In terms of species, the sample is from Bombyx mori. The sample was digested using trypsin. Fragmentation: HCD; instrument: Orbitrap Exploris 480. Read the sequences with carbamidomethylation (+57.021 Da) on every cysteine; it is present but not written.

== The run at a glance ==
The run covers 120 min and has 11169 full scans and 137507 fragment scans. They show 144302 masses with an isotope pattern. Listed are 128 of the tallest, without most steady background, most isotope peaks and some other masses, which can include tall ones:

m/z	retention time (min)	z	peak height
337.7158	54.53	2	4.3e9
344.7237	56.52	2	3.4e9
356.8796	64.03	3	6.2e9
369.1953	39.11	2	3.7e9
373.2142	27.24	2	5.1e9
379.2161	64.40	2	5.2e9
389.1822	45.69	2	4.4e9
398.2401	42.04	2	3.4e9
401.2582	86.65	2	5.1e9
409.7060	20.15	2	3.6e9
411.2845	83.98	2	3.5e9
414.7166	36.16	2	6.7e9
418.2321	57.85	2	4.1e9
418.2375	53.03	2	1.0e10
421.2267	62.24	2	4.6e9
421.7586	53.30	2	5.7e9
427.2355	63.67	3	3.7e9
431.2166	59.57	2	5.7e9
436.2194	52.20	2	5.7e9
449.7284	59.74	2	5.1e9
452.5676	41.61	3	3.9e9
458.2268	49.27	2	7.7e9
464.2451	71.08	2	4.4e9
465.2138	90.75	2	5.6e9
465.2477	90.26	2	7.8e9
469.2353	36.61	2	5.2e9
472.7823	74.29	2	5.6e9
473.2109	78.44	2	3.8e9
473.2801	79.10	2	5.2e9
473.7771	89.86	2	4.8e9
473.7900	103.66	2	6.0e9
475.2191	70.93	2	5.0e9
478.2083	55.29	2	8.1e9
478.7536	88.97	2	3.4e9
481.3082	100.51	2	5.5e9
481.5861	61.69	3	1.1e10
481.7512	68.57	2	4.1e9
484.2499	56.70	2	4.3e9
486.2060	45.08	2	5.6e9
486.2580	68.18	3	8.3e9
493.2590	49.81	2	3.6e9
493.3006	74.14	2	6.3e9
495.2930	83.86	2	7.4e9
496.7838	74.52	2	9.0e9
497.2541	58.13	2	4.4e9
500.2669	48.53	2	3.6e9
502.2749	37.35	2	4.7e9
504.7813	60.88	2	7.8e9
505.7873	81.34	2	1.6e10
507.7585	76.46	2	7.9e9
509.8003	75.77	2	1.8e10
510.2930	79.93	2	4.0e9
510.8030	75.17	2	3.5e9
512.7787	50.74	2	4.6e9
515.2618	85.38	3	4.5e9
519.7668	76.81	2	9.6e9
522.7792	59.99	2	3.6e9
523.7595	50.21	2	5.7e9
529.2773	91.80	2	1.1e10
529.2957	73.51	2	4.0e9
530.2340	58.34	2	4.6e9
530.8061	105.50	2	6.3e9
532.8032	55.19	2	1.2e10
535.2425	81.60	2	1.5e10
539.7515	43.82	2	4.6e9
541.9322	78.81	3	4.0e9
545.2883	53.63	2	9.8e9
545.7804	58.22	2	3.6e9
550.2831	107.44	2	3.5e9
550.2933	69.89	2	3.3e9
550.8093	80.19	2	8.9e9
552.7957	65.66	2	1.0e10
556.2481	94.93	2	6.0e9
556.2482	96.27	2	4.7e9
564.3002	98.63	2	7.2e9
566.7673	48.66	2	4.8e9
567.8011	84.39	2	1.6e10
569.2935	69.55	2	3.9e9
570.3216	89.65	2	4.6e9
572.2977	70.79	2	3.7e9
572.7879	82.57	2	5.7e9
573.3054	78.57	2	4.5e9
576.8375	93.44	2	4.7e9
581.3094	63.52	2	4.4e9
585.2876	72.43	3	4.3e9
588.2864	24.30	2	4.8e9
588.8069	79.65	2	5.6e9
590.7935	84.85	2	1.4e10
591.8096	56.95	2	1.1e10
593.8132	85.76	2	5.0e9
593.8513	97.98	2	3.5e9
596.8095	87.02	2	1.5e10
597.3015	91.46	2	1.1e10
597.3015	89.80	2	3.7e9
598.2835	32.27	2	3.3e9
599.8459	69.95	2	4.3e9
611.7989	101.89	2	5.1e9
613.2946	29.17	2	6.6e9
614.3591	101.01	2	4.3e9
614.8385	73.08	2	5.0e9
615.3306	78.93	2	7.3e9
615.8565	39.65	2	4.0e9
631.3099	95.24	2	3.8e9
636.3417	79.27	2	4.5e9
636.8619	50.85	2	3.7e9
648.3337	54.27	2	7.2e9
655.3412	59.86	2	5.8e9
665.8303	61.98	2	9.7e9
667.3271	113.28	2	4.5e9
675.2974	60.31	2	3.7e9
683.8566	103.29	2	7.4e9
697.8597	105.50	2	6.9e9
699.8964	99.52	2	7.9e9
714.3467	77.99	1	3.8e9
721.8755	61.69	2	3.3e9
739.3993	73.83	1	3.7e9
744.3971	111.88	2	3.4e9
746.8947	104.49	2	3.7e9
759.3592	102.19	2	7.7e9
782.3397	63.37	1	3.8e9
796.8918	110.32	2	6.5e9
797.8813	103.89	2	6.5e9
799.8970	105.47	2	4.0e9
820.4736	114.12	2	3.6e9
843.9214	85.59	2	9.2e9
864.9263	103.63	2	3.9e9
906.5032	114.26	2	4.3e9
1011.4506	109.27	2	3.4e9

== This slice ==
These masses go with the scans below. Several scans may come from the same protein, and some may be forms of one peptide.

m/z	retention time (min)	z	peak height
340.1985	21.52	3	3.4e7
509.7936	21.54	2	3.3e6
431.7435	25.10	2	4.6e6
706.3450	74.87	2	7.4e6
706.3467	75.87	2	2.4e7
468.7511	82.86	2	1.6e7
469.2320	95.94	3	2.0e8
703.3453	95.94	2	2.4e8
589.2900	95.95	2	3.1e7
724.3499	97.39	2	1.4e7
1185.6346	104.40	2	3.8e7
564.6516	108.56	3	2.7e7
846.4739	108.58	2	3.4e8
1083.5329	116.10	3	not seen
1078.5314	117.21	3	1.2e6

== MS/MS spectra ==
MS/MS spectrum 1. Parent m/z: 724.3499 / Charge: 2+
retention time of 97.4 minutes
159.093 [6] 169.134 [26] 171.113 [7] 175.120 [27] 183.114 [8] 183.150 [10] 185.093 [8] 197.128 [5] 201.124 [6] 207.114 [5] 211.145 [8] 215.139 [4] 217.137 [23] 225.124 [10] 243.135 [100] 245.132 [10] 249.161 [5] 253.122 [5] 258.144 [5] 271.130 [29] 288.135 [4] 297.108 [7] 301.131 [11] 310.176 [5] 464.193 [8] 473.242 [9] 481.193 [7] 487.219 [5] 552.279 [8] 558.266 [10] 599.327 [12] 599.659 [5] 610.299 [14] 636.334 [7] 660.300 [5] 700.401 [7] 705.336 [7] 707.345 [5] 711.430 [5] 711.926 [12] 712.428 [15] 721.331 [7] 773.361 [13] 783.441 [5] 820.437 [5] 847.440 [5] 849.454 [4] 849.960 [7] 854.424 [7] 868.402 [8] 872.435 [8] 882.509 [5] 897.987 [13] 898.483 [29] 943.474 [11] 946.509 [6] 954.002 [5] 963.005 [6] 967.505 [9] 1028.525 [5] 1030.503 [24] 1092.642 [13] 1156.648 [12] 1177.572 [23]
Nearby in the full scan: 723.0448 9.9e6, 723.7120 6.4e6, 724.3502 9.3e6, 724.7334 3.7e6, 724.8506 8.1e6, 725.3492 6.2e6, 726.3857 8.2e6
Peak assignments:
mz,ion
243.135,a2
253.122,b2-H2O
258.144,internal-SAV
271.130,b2
310.176,y2
464.193,internal-YHY
473.242,y3
487.219,b4-H2O
610.299,y4
773.361,y5
872.435,y6
943.474,y7
1030.503,y8
1177.572,y9
First choice: (+42.01)-DIFSAVYHYYK
Confidence in the match: very likely
Source protein: Uncharacterized protein (A0A8R2M4P8)

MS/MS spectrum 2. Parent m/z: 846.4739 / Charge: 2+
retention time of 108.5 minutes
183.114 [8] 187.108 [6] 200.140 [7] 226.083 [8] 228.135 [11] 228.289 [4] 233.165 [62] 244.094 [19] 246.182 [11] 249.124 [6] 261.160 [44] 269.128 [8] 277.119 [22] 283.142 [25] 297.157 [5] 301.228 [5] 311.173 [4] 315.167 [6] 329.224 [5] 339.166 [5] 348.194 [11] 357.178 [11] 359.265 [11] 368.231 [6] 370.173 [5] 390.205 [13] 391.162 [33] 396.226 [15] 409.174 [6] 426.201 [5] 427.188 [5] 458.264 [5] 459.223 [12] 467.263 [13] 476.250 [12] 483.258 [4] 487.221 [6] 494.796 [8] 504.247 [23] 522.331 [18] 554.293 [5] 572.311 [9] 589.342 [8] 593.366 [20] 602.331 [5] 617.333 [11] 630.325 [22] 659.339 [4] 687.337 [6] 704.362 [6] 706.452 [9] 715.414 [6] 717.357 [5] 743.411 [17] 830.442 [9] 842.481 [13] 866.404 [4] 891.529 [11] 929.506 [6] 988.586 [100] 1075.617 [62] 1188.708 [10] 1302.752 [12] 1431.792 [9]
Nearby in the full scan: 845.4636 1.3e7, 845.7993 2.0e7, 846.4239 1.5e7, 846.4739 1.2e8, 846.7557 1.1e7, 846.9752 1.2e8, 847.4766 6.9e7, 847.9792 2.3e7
Peak assignments:
mz,ion
200.140,internal-NL-CO
226.083,internal-EN-H2O
228.135,internal-NL
233.165,a2
244.094,internal-EN
246.182,y2
249.124,internal-FE-CO
261.160,b2
277.119,internal-FE
283.142,internal-PGQ
297.157,internal-NLS-H2O
315.167,internal-NLS
339.166,internal-ENL-H2O
348.194,internal-IAY
357.178,internal-ENL
359.265,y3
370.173,internal-SPGQ
390.205,b3
391.162,internal-FEN
396.226,internal-PGQI
467.263,internal-PGQIA
476.250,a4
487.221,b4-NH3
494.796,y9 2+
504.247,b4
522.331,y4
593.366,y5
617.333,b5
630.325,internal-PGQIAY
687.337,b6-NH3
704.362,b6
706.452,y6
891.529,y8
988.586,y9
1075.617,y10
1188.708,y11
1302.752,y12
1431.792,y13
First choice: IFENLSPGQIAYLVK
Confidence in the match: near certain
Source protein: Uncharacterized protein (A0A8R2M4P8)

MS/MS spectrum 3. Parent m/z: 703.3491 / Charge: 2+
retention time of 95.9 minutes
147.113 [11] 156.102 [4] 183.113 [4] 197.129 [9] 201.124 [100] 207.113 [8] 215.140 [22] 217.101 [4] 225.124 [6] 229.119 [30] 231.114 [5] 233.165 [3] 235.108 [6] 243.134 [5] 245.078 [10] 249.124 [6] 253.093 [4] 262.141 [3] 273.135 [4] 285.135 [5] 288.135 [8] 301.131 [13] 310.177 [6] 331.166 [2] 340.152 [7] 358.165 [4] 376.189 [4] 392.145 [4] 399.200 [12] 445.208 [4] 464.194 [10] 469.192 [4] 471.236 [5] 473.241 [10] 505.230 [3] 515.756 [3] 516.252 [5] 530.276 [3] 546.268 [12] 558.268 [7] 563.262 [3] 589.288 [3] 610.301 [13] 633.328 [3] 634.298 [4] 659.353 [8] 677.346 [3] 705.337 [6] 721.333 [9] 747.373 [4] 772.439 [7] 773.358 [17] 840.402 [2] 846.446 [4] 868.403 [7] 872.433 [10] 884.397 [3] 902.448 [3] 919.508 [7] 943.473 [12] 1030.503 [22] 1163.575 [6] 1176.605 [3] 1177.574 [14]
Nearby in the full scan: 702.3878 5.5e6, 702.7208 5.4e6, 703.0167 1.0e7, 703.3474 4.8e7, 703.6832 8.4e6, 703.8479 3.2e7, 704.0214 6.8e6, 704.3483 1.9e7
Compared with scan 1, the neutral mass is about 42.00 Da lighter. Recurring here: scan 1's y2, y3, y4, y5, y6, y7, y8 and y9.
Peak assignments:
mz,ion
147.113,y1
201.124,a2
207.113,internal-FS-CO
229.119,b2
235.108,internal-FS
273.135,internal-YH-CO
301.131,internal-YH
310.177,y2
376.189,b3
445.208,b4-H2O
464.194,internal-YHY
471.236,internal-AVYH
473.241,y3
515.756,y8 2+
516.252,b5-H2O
563.262,internal-VYHY
589.288,y9 2+
610.301,y4
633.328,b6
773.358,y5
872.433,y6
943.473,y7
1030.503,y8
1177.574,y9
First choice: DIFSAVYHYYK
Confidence in the match: very likely
Source protein: Uncharacterized protein (A0A8R2M4P8)

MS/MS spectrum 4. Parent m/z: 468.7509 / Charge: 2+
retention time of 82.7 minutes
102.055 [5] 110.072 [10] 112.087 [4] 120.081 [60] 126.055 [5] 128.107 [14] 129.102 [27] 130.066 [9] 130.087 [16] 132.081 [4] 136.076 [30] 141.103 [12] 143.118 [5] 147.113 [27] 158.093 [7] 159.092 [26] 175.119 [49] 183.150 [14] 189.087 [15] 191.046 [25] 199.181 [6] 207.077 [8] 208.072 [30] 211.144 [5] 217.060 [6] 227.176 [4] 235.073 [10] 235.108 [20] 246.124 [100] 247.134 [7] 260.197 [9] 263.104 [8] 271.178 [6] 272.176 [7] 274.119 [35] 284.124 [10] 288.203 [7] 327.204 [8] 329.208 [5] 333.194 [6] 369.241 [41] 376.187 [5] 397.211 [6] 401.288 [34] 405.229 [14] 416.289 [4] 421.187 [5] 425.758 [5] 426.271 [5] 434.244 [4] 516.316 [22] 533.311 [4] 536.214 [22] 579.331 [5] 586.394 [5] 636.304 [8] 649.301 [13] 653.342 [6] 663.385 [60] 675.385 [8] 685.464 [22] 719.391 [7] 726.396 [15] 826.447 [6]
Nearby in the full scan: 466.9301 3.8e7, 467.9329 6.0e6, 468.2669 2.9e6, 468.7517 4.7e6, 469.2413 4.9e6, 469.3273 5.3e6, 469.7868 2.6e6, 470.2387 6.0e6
Peak assignments: none
First choice: no reliable match

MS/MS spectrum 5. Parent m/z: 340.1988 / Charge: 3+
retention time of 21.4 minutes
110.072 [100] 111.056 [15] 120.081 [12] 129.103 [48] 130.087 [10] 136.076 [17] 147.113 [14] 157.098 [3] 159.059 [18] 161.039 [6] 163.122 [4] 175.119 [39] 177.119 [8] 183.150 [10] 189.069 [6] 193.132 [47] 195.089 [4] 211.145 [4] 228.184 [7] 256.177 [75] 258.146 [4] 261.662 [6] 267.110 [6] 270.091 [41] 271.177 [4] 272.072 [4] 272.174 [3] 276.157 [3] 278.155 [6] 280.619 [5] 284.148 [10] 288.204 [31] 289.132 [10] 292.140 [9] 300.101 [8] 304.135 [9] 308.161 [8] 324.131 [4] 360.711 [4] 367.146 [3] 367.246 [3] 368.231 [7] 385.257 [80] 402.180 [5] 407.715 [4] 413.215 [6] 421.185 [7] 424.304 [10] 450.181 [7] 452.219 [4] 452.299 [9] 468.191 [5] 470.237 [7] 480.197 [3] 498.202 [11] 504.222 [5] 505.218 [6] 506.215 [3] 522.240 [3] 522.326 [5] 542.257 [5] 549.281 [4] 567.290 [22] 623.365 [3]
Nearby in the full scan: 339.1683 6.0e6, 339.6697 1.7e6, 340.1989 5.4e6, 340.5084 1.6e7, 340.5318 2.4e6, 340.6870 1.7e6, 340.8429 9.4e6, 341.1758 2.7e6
Peak assignments:
mz,ion
110.072,immonium H
120.081,b2-NH3 2+
129.103,y1-H2O
130.087,y1-NH3
147.113,y1
177.119,b3 2+
228.184,a2
256.177,b2
258.146,y2-H2O
276.157,y2
284.148,y5 2+
292.140,internal-PGH
324.131,internal-GHE
413.215,y3
421.185,internal-PGHE
424.304,a4
452.299,b4
470.237,y4
549.281,y5-H2O
567.290,y5
First choice: RVPVPGHEK
Confidence in the match: near certain
Source protein: Uncharacterized protein (A0A8R2M4P8)

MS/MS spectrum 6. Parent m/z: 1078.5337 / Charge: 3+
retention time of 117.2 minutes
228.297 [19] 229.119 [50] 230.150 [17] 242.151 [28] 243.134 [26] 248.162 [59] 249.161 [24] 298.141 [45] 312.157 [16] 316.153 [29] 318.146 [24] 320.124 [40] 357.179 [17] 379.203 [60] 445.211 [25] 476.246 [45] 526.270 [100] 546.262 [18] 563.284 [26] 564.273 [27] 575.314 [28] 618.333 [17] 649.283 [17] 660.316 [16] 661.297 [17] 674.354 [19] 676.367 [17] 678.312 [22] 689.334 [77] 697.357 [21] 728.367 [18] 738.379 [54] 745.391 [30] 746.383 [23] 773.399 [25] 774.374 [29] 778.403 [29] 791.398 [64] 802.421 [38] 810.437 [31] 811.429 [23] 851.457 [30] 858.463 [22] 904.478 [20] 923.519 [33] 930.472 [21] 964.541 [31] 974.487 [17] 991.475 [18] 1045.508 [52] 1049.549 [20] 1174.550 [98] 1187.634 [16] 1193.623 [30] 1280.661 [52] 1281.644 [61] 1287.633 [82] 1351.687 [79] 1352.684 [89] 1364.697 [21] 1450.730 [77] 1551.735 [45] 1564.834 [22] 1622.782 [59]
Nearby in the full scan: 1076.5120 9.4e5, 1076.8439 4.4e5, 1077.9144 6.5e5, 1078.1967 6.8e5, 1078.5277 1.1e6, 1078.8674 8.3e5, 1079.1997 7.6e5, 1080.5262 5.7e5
Peak assignments:
mz,ion
229.119,b2
230.150,y2-H2O
242.151,internal-QL
243.134,internal-LE
248.162,y2
298.141,b3-H2O
316.153,b3
357.179,internal-DQL
379.203,y3
445.211,b4-H2O
526.270,y4
546.262,b5-H2O
564.273,b5
678.312,b6
689.334,y5
774.374,b7-NH3
791.398,b7
802.421,y6
904.478,b8
930.472,y7
974.487,b9-NH3
1045.508,y8
1174.550,y9
1287.633,y10
1364.697,b12
1450.730,y24-NH3 2+
1551.735,y12
1622.782,y13
First choice: DISFTNILSMLEFVATYIEDQLYFMTK with an M+1 precursor
Confidence in the match: near certain
Source protein: Uncharacterized protein (A0A8R2M4P8)

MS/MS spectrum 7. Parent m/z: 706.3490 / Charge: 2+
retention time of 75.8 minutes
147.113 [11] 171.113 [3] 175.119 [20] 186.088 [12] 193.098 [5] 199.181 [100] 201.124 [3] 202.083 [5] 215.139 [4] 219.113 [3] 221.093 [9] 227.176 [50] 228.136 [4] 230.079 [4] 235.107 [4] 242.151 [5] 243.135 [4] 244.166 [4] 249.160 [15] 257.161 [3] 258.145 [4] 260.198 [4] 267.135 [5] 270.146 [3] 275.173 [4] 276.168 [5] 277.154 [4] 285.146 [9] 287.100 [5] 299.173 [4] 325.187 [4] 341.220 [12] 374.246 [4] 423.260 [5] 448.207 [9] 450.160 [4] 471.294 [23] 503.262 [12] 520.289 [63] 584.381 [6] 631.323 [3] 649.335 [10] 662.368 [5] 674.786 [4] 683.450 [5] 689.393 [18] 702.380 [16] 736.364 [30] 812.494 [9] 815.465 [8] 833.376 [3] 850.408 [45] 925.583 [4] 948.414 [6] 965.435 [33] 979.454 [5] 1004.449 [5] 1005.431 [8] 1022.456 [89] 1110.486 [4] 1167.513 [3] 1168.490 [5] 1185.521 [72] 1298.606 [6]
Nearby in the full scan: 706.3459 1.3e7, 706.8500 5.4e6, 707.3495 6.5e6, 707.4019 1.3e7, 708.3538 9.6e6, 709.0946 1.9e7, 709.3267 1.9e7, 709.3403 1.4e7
Peak assignments:
mz,ion
175.119,y1
193.098,internal-YG-CO
199.181,a2
202.083,internal-NS
221.093,internal-YG
227.176,b2
230.079,internal-N(+0.98)N
249.160,internal-LY-CO
276.168,y2
277.154,internal-LY
287.100,internal-GN(+0.98)N
450.160,internal-YGN(+0.98)N
503.262,y4-NH3
520.289,y4
631.323,y5-H2O
649.335,y5
736.364,y6
833.376,y7-NH3
850.408,y7
948.414,y8-NH3
965.435,y8
1004.449,y9-H2O
1005.431,y9-NH3
1022.456,y9
1167.513,y10-H2O
1168.490,y10-NH3
1185.521,y10
1298.606,y11
First choice: LLYGN(+0.98)NSEPFTR
Confidence in the match: near certain
Source protein: Uncharacterized protein (A0A8R2M4P8)

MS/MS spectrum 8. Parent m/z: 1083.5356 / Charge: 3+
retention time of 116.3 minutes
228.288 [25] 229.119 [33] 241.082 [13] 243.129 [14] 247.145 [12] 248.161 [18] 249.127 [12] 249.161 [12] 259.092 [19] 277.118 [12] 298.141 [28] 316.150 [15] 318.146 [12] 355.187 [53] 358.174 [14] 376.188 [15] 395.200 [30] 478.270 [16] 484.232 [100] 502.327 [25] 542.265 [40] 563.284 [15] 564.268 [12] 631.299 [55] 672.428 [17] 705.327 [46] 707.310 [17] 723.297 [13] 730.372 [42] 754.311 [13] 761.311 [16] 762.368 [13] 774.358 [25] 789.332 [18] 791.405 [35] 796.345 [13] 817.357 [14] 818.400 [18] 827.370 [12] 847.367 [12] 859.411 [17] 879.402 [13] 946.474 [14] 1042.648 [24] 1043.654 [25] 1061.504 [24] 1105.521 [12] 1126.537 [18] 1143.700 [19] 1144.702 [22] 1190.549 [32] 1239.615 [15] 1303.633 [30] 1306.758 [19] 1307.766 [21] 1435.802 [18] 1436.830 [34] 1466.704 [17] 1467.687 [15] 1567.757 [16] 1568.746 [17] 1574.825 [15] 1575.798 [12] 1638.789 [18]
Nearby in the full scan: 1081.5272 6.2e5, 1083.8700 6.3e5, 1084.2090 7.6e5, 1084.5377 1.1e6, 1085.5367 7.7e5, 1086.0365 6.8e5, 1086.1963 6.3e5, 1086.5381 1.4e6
Peak assignments:
mz,ion
229.119,b2
248.161,y2
298.141,b3-H2O
316.150,b3
376.188,internal-EFV
395.200,y3
478.270,y4-CH4SO
542.265,y4
564.268,b5
705.327,y5
774.358,b7-NH3
791.405,b7
818.400,y6
946.474,y7
1061.504,y8
1105.521,b10-NH3
1190.549,y9
1303.633,y10
1466.704,y11
1567.757,y12
1638.789,y13
First choice: DISFTNILSMLEFVATYIEDQLYFM(+15.99)TK
Confidence in the match: near certain
Source protein: Uncharacterized protein (A0A8R2M4P8)

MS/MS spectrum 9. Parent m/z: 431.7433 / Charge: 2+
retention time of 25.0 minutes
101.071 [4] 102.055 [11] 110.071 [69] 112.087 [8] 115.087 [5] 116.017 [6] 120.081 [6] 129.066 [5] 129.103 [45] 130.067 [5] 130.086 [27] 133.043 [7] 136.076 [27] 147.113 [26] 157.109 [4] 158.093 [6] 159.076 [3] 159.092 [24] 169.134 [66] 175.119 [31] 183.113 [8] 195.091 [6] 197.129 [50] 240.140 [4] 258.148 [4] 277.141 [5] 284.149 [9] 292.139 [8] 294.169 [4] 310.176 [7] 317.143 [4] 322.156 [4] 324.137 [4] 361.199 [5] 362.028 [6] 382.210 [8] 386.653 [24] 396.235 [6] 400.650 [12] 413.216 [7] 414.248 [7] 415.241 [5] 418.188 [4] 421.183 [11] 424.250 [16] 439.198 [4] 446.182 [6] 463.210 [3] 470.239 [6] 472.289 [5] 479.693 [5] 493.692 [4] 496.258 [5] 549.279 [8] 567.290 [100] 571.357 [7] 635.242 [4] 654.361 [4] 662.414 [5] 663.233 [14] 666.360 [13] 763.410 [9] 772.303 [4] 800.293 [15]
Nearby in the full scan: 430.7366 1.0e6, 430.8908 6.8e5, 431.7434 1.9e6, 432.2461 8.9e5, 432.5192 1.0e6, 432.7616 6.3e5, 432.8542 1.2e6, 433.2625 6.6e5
Compared with scan 5, the neutral mass is about 156.10 Da lighter. Recurring here: scan 5's y1, y3, y4, y5 and y5 2+.
Peak assignments:
mz,ion
102.055,immonium E
110.071,immonium H
129.103,y1-H2O
130.086,y1-NH3
147.113,y1
169.134,a2
197.129,b2
258.148,y2-H2O
284.149,y5 2+
292.139,internal-PGH
294.169,b6 2+
382.210,y7 2+
413.216,y3
421.183,internal-PGHE
470.239,y4
549.279,y5-H2O
567.290,y5
666.360,y6
763.410,y7
First choice: VPVPGHEK
Confidence in the match: near certain
Source protein: Uncharacterized protein (A0A8R2M4P8)
Another precursor seems to contribute: RCECGHWYK (3+, m/z 432.52): y2 310.176, b3 446.182, y3 496.258, b5 663.233, b6 800.293

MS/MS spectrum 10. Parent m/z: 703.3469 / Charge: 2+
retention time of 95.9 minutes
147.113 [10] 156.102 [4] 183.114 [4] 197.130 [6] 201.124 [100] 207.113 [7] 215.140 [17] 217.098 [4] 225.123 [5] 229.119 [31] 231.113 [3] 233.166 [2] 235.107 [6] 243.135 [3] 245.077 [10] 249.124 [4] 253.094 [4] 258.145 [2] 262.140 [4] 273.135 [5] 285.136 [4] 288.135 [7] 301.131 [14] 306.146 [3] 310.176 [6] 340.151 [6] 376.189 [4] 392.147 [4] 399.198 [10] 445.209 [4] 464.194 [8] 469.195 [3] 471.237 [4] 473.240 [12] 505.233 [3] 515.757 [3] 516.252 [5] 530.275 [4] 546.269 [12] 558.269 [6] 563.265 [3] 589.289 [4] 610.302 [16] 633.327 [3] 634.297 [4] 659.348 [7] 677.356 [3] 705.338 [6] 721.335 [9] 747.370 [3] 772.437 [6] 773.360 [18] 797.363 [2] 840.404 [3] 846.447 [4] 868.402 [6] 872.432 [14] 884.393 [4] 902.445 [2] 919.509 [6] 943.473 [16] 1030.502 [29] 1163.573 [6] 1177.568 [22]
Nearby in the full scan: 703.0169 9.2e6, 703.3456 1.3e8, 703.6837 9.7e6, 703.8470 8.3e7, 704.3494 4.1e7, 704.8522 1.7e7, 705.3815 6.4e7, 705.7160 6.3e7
Same precursor as scan 3 and at about the same time. Shared peaks include that scan's y4, y5, y6, y7, y8, y8 2+, y9 and y9 2+.
Peak assignments:
mz,ion
147.113,y1
201.124,a2
207.113,internal-FS-CO
217.098,internal-FS-H2O
229.119,b2
235.107,internal-FS
258.145,internal-SAV
273.135,internal-YH-CO
288.135,internal-FSA-H2O
301.131,internal-YH
306.146,internal-FSA
310.176,y2
376.189,b3
445.209,b4-H2O
464.194,internal-YHY
471.237,internal-AVYH
473.240,y3
515.757,y8 2+
516.252,b5-H2O
563.265,internal-VYHY
589.289,y9 2+
610.302,y4
633.327,b6
773.360,y5
872.432,y6
943.473,y7
1030.502,y8
1177.568,y9
First choice: DIFSAVYHYYK
Confidence in the match: near certain
Source protein: Uncharacterized protein (A0A8R2M4P8)

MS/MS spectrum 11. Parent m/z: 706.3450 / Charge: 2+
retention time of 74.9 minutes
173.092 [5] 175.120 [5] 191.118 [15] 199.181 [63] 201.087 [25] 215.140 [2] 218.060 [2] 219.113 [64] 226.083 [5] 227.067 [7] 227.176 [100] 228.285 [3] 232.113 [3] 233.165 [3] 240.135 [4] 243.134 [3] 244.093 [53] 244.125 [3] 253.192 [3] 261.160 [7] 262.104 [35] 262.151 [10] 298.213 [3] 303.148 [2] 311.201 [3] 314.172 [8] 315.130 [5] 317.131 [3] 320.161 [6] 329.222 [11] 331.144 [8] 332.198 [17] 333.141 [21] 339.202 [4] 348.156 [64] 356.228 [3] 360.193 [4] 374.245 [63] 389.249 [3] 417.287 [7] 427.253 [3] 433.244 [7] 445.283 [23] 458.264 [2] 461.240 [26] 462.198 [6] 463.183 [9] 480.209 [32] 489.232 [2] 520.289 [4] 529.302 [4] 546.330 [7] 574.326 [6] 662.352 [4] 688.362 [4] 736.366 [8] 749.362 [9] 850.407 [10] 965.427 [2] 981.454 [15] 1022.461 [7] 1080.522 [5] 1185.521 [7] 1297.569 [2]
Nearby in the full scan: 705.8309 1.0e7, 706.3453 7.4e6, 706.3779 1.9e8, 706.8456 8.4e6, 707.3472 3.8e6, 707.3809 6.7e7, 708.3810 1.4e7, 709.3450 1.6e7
The same precursor as scan 7. The peaks in common include scan 7's b2, y1, y4, y6, y7, y8, y9 and y10.
Peak assignments:
mz,ion
175.120,y1
199.181,a2
227.176,b2
520.289,y4
736.366,y6
850.407,y7
965.427,y8
1022.461,y9
1185.521,y10
First choice: LLYGN(+0.98)NSEPFTR
Confidence in the match: near certain
Source protein: Uncharacterized protein (A0A8R2M4P8)

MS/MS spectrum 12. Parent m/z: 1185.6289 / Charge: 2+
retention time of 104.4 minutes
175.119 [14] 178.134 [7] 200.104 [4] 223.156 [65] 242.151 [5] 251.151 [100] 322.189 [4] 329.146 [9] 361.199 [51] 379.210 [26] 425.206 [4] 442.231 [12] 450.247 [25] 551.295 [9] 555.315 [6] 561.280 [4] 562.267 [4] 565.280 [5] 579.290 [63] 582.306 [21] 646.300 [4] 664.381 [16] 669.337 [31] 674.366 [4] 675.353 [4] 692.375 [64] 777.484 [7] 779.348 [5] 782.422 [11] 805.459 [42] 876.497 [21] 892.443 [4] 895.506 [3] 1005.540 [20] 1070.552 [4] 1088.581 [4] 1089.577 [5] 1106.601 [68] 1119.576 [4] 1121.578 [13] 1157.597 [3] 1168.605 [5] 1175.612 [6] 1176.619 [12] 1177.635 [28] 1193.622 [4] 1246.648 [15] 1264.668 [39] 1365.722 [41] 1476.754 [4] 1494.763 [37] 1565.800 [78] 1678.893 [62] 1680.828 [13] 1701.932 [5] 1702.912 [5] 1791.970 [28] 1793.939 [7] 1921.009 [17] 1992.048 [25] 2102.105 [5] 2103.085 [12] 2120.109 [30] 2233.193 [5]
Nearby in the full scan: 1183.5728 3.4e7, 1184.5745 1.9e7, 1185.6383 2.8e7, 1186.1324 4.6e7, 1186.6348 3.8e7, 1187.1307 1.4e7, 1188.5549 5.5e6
Peak assignments:
mz,ion
175.119,y1
200.104,internal-QA
223.156,a2
242.151,internal-LQ
251.151,b2
322.189,y2
329.146,internal-QAE
361.199,b3-H2O
379.210,b3
442.231,internal-LQAE
450.247,b4
551.295,a5
561.280,b5-H2O
562.267,b5-NH3
565.280,y4-NH3
579.290,b5
582.306,y4
664.381,a6
669.337,y5
674.366,b6-H2O
675.353,b6-NH3
692.375,b6
782.422,y6
805.459,b7
876.497,b8
895.506,y7
1005.540,b9
1088.581,b10-H2O
1089.577,b10-H2O iso1
1175.612,b11-H2O
1176.619,precursor-H2O 2+
1177.635,y10
1193.622,b11
1246.648,b12-H2O
1264.668,b12
1365.722,y12
1476.754,y13-H2O
1494.763,y13
1565.800,y14
1678.893,y15
1701.932,b16
1791.970,y16
1921.009,y17
1992.048,y18
2102.105,y19-H2O
2103.085,y19-NH3
2120.109,y19
2233.193,y20
First choice: HLQAEIIAETSAPNIISPYFR
Confidence in the match: near certain
Source protein: Uncharacterized protein (A0A8R2M4P8)

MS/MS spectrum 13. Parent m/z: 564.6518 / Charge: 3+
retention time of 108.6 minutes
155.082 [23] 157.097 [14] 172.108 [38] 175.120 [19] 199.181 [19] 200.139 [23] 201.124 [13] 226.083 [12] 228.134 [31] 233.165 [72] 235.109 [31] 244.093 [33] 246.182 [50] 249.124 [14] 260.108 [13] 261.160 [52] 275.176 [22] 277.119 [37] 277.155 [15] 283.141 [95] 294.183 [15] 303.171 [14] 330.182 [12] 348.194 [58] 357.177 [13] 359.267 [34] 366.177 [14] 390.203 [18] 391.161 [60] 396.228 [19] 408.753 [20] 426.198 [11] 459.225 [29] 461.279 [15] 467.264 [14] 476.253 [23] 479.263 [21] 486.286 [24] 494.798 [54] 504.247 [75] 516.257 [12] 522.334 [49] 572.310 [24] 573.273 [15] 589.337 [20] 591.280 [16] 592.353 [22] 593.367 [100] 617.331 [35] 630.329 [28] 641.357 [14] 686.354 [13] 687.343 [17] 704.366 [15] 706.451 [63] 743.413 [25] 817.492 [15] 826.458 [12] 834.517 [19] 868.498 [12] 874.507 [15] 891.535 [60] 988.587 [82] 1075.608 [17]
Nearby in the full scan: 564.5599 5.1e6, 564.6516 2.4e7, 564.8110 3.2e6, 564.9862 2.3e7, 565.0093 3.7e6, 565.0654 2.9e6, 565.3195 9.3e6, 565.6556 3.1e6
The same neutral mass as scan 2, in a different charge state and at about the same time. The peaks in common include that scan's y3, y4, y5, y6, y8, y9, y9 2+ and y10.
Peak assignments:
mz,ion
155.082,internal-PG
200.139,internal-NL-CO
201.124,internal-LS
226.083,internal-EN-H2O
228.134,internal-NL
233.165,a2
235.109,internal-AY
244.093,internal-EN
246.182,y2
249.124,internal-FE-CO
261.160,b2
277.119,internal-FE
277.155,internal-YL
283.141,internal-PGQ
348.194,internal-IAY
357.177,internal-ENL
359.267,y3
390.203,b3
391.161,internal-FEN
396.228,internal-PGQI
461.279,internal-IAYL
467.264,internal-PGQIA
476.253,a4
486.286,y9-NH3 2+
494.798,y9 2+
504.247,b4
522.334,y4
589.337,a5
593.367,y5
617.331,b5
630.329,internal-PGQIAY
686.354,b6-H2O
687.343,b6-NH3
704.366,b6
706.451,y6
817.492,y7-NH3
834.517,y7
874.507,y8-NH3
891.535,y8
988.587,y9
1075.608,y10
First choice: IFENLSPGQIAYLVK
Confidence in the match: near certain
Source protein: Uncharacterized protein (A0A8R2M4P8)

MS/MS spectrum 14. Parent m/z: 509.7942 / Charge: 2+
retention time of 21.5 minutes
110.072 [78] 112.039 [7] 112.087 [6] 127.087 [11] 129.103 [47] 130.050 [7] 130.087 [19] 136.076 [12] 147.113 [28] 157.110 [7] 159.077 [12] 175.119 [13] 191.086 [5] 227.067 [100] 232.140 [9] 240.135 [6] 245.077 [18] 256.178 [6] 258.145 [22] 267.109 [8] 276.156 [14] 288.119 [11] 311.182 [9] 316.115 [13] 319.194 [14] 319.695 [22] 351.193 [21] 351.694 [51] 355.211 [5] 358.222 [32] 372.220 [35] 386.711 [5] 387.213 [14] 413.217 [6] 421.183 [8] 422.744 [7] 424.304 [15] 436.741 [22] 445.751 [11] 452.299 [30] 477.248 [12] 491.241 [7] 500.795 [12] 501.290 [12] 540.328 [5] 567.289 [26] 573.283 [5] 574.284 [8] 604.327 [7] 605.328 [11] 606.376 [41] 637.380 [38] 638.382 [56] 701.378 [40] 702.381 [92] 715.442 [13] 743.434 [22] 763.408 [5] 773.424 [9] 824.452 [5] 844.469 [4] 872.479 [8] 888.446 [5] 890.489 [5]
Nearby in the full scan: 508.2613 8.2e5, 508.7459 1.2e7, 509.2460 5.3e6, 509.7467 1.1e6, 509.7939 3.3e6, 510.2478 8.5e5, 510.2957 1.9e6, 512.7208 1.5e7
Same neutral mass as scan 5, at another charge and at about the same time. Recurring here: scan 5's b2, b4, y1, y2, y3 and y5.
Peak assignments:
mz,ion
110.072,immonium H
112.087,immonium R-NH3
129.103,y1-H2O
130.087,y1-NH3
147.113,y1
256.178,b2
258.145,y2-H2O
276.156,y2
372.220,b7 2+
413.217,y3
421.183,internal-PGHE
424.304,a4
436.741,b8 2+
452.299,b4
500.795,precursor-H2O 2+
567.289,y5
606.376,b6
715.442,a7
743.434,b7
763.408,y7
844.469,y8-H2O
872.479,b8
First choice: RVPVPGHEK
Confidence in the match: near certain
Source protein: Uncharacterized protein (A0A8R2M4P8)

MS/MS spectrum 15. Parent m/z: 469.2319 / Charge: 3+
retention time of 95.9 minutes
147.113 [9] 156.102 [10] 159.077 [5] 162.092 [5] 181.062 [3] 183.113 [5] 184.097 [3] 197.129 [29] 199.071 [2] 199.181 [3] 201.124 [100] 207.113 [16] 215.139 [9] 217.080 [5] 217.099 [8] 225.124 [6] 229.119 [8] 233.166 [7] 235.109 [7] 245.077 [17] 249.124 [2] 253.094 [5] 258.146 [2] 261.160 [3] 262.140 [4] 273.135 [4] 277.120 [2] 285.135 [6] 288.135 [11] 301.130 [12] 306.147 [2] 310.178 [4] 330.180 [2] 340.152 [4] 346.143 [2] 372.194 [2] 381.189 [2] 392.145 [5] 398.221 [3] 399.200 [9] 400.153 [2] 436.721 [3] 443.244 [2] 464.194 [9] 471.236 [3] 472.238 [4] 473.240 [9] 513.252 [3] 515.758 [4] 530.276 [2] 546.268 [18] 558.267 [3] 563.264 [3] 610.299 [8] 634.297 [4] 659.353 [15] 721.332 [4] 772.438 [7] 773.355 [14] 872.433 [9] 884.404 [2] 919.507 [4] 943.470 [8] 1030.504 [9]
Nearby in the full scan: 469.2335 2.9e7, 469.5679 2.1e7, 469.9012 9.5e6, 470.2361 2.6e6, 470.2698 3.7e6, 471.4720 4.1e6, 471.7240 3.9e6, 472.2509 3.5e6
The same neutral mass as scan 10, at another charge and at about the same time. Recurring here: that scan's y1, y2, y3, y4, y6, y7, y8 and y8 2+.
Peak assignments:
mz,ion
147.113,y1
201.124,a2
229.119,b2
258.146,internal-SAV
288.135,internal-FSA-H2O
306.147,internal-FSA
310.178,y2
436.721,y6 2+
464.194,internal-YHY
471.236,internal-AVYH
472.238,y7 2+
473.240,y3
515.758,y8 2+
563.264,internal-VYHY
610.299,y4
872.433,y6
943.470,y7
1030.504,y8
First choice: DIFSAVYHYYK
Confidence in the match: near certain
Source protein: Uncharacterized protein (A0A8R2M4P8)

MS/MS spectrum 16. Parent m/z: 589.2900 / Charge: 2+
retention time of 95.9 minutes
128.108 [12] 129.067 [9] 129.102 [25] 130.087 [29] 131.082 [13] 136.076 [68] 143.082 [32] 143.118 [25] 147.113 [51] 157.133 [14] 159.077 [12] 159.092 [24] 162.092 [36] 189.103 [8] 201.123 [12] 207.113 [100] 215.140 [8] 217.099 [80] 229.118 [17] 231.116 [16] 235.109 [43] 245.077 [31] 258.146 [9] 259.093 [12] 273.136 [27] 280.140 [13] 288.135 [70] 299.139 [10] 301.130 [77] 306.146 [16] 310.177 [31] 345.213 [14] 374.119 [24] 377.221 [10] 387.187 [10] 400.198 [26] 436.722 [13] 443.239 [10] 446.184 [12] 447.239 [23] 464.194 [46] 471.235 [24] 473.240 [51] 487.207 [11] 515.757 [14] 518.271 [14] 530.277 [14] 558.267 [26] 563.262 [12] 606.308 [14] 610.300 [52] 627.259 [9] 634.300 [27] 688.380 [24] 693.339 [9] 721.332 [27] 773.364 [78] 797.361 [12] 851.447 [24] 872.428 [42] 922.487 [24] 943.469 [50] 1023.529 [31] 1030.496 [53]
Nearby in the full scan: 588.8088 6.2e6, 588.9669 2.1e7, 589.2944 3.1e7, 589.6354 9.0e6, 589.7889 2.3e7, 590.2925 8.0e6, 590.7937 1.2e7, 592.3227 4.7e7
Against scan 15, the neutral mass is about 228.11 Da lighter. Shared peaks include scan 15's y2, y3, y4, y6, y6 2+, y7, y8 and y8 2+.
Peak assignments:
mz,ion
129.102,y1-H2O
130.087,y1-NH3
131.082,internal-SA-CO
136.076,immonium Y
147.113,y1
159.077,internal-SA
207.113,a2
217.099,b2-H2O
235.109,b2
258.146,internal-SAV
273.136,internal-YH-CO
288.135,b3-H2O
301.130,internal-YH
306.146,b3
310.177,y2
387.187,y5 2+
400.198,internal-VYH
436.722,y6 2+
464.194,internal-YHY
471.235,internal-AVYH
473.240,y3
515.757,y8 2+
563.262,internal-VYHY
610.300,y4
627.259,internal-YHYY
773.364,y5
872.428,y6
943.469,y7
1030.496,y8
First choice: FSAVYHYYK
Confidence in the match: near certain
Source protein: Uncharacterized protein (A0A8R2M4P8)

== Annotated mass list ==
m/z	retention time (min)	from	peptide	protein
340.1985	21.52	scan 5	RVPVPGHEK	Uncharacterized protein (A0A8R2M4P8)
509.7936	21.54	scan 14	RVPVPGHEK	Uncharacterized protein (A0A8R2M4P8)
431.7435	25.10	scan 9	VPVPGHEK	Uncharacterized protein (A0A8R2M4P8)
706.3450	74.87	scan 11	LLYGN(+0.98)NSEPFTR	Uncharacterized protein (A0A8R2M4P8)
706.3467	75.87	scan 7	LLYGN(+0.98)NSEPFTR	Uncharacterized protein (A0A8R2M4P8)
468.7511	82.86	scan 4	unknown	-
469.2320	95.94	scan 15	DIFSAVYHYYK	Uncharacterized protein (A0A8R2M4P8)
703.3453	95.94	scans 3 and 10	DIFSAVYHYYK	Uncharacterized protein (A0A8R2M4P8)
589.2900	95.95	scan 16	FSAVYHYYK	Uncharacterized protein (A0A8R2M4P8)
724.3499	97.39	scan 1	(+42.01)-DIFSAVYHYYK	Uncharacterized protein (A0A8R2M4P8)
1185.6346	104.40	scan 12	HLQAEIIAETSAPNIISPYFR	Uncharacterized protein (A0A8R2M4P8)
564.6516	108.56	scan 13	IFENLSPGQIAYLVK	Uncharacterized protein (A0A8R2M4P8)
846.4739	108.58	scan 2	IFENLSPGQIAYLVK	Uncharacterized protein (A0A8R2M4P8)
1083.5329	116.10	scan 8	DISFTNILSMLEFVATYIEDQLYFM(+15.99)TK	Uncharacterized protein (A0A8R2M4P8)
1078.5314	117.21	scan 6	DISFTNILSMLEFVATYIEDQLYFMTK with an M+1 precursor	Uncharacterized protein (A0A8R2M4P8)

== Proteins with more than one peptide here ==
- Scans 1, 2, 3, 5, 6, 7, 8, 9, 10, 11, 12, 13, 14, 15 and 16: 8 peptides of Uncharacterized protein (A0A8R2M4P8). These scans cover residues 280-306, 335-361, 401-432 and 435-443 of its 533 residues.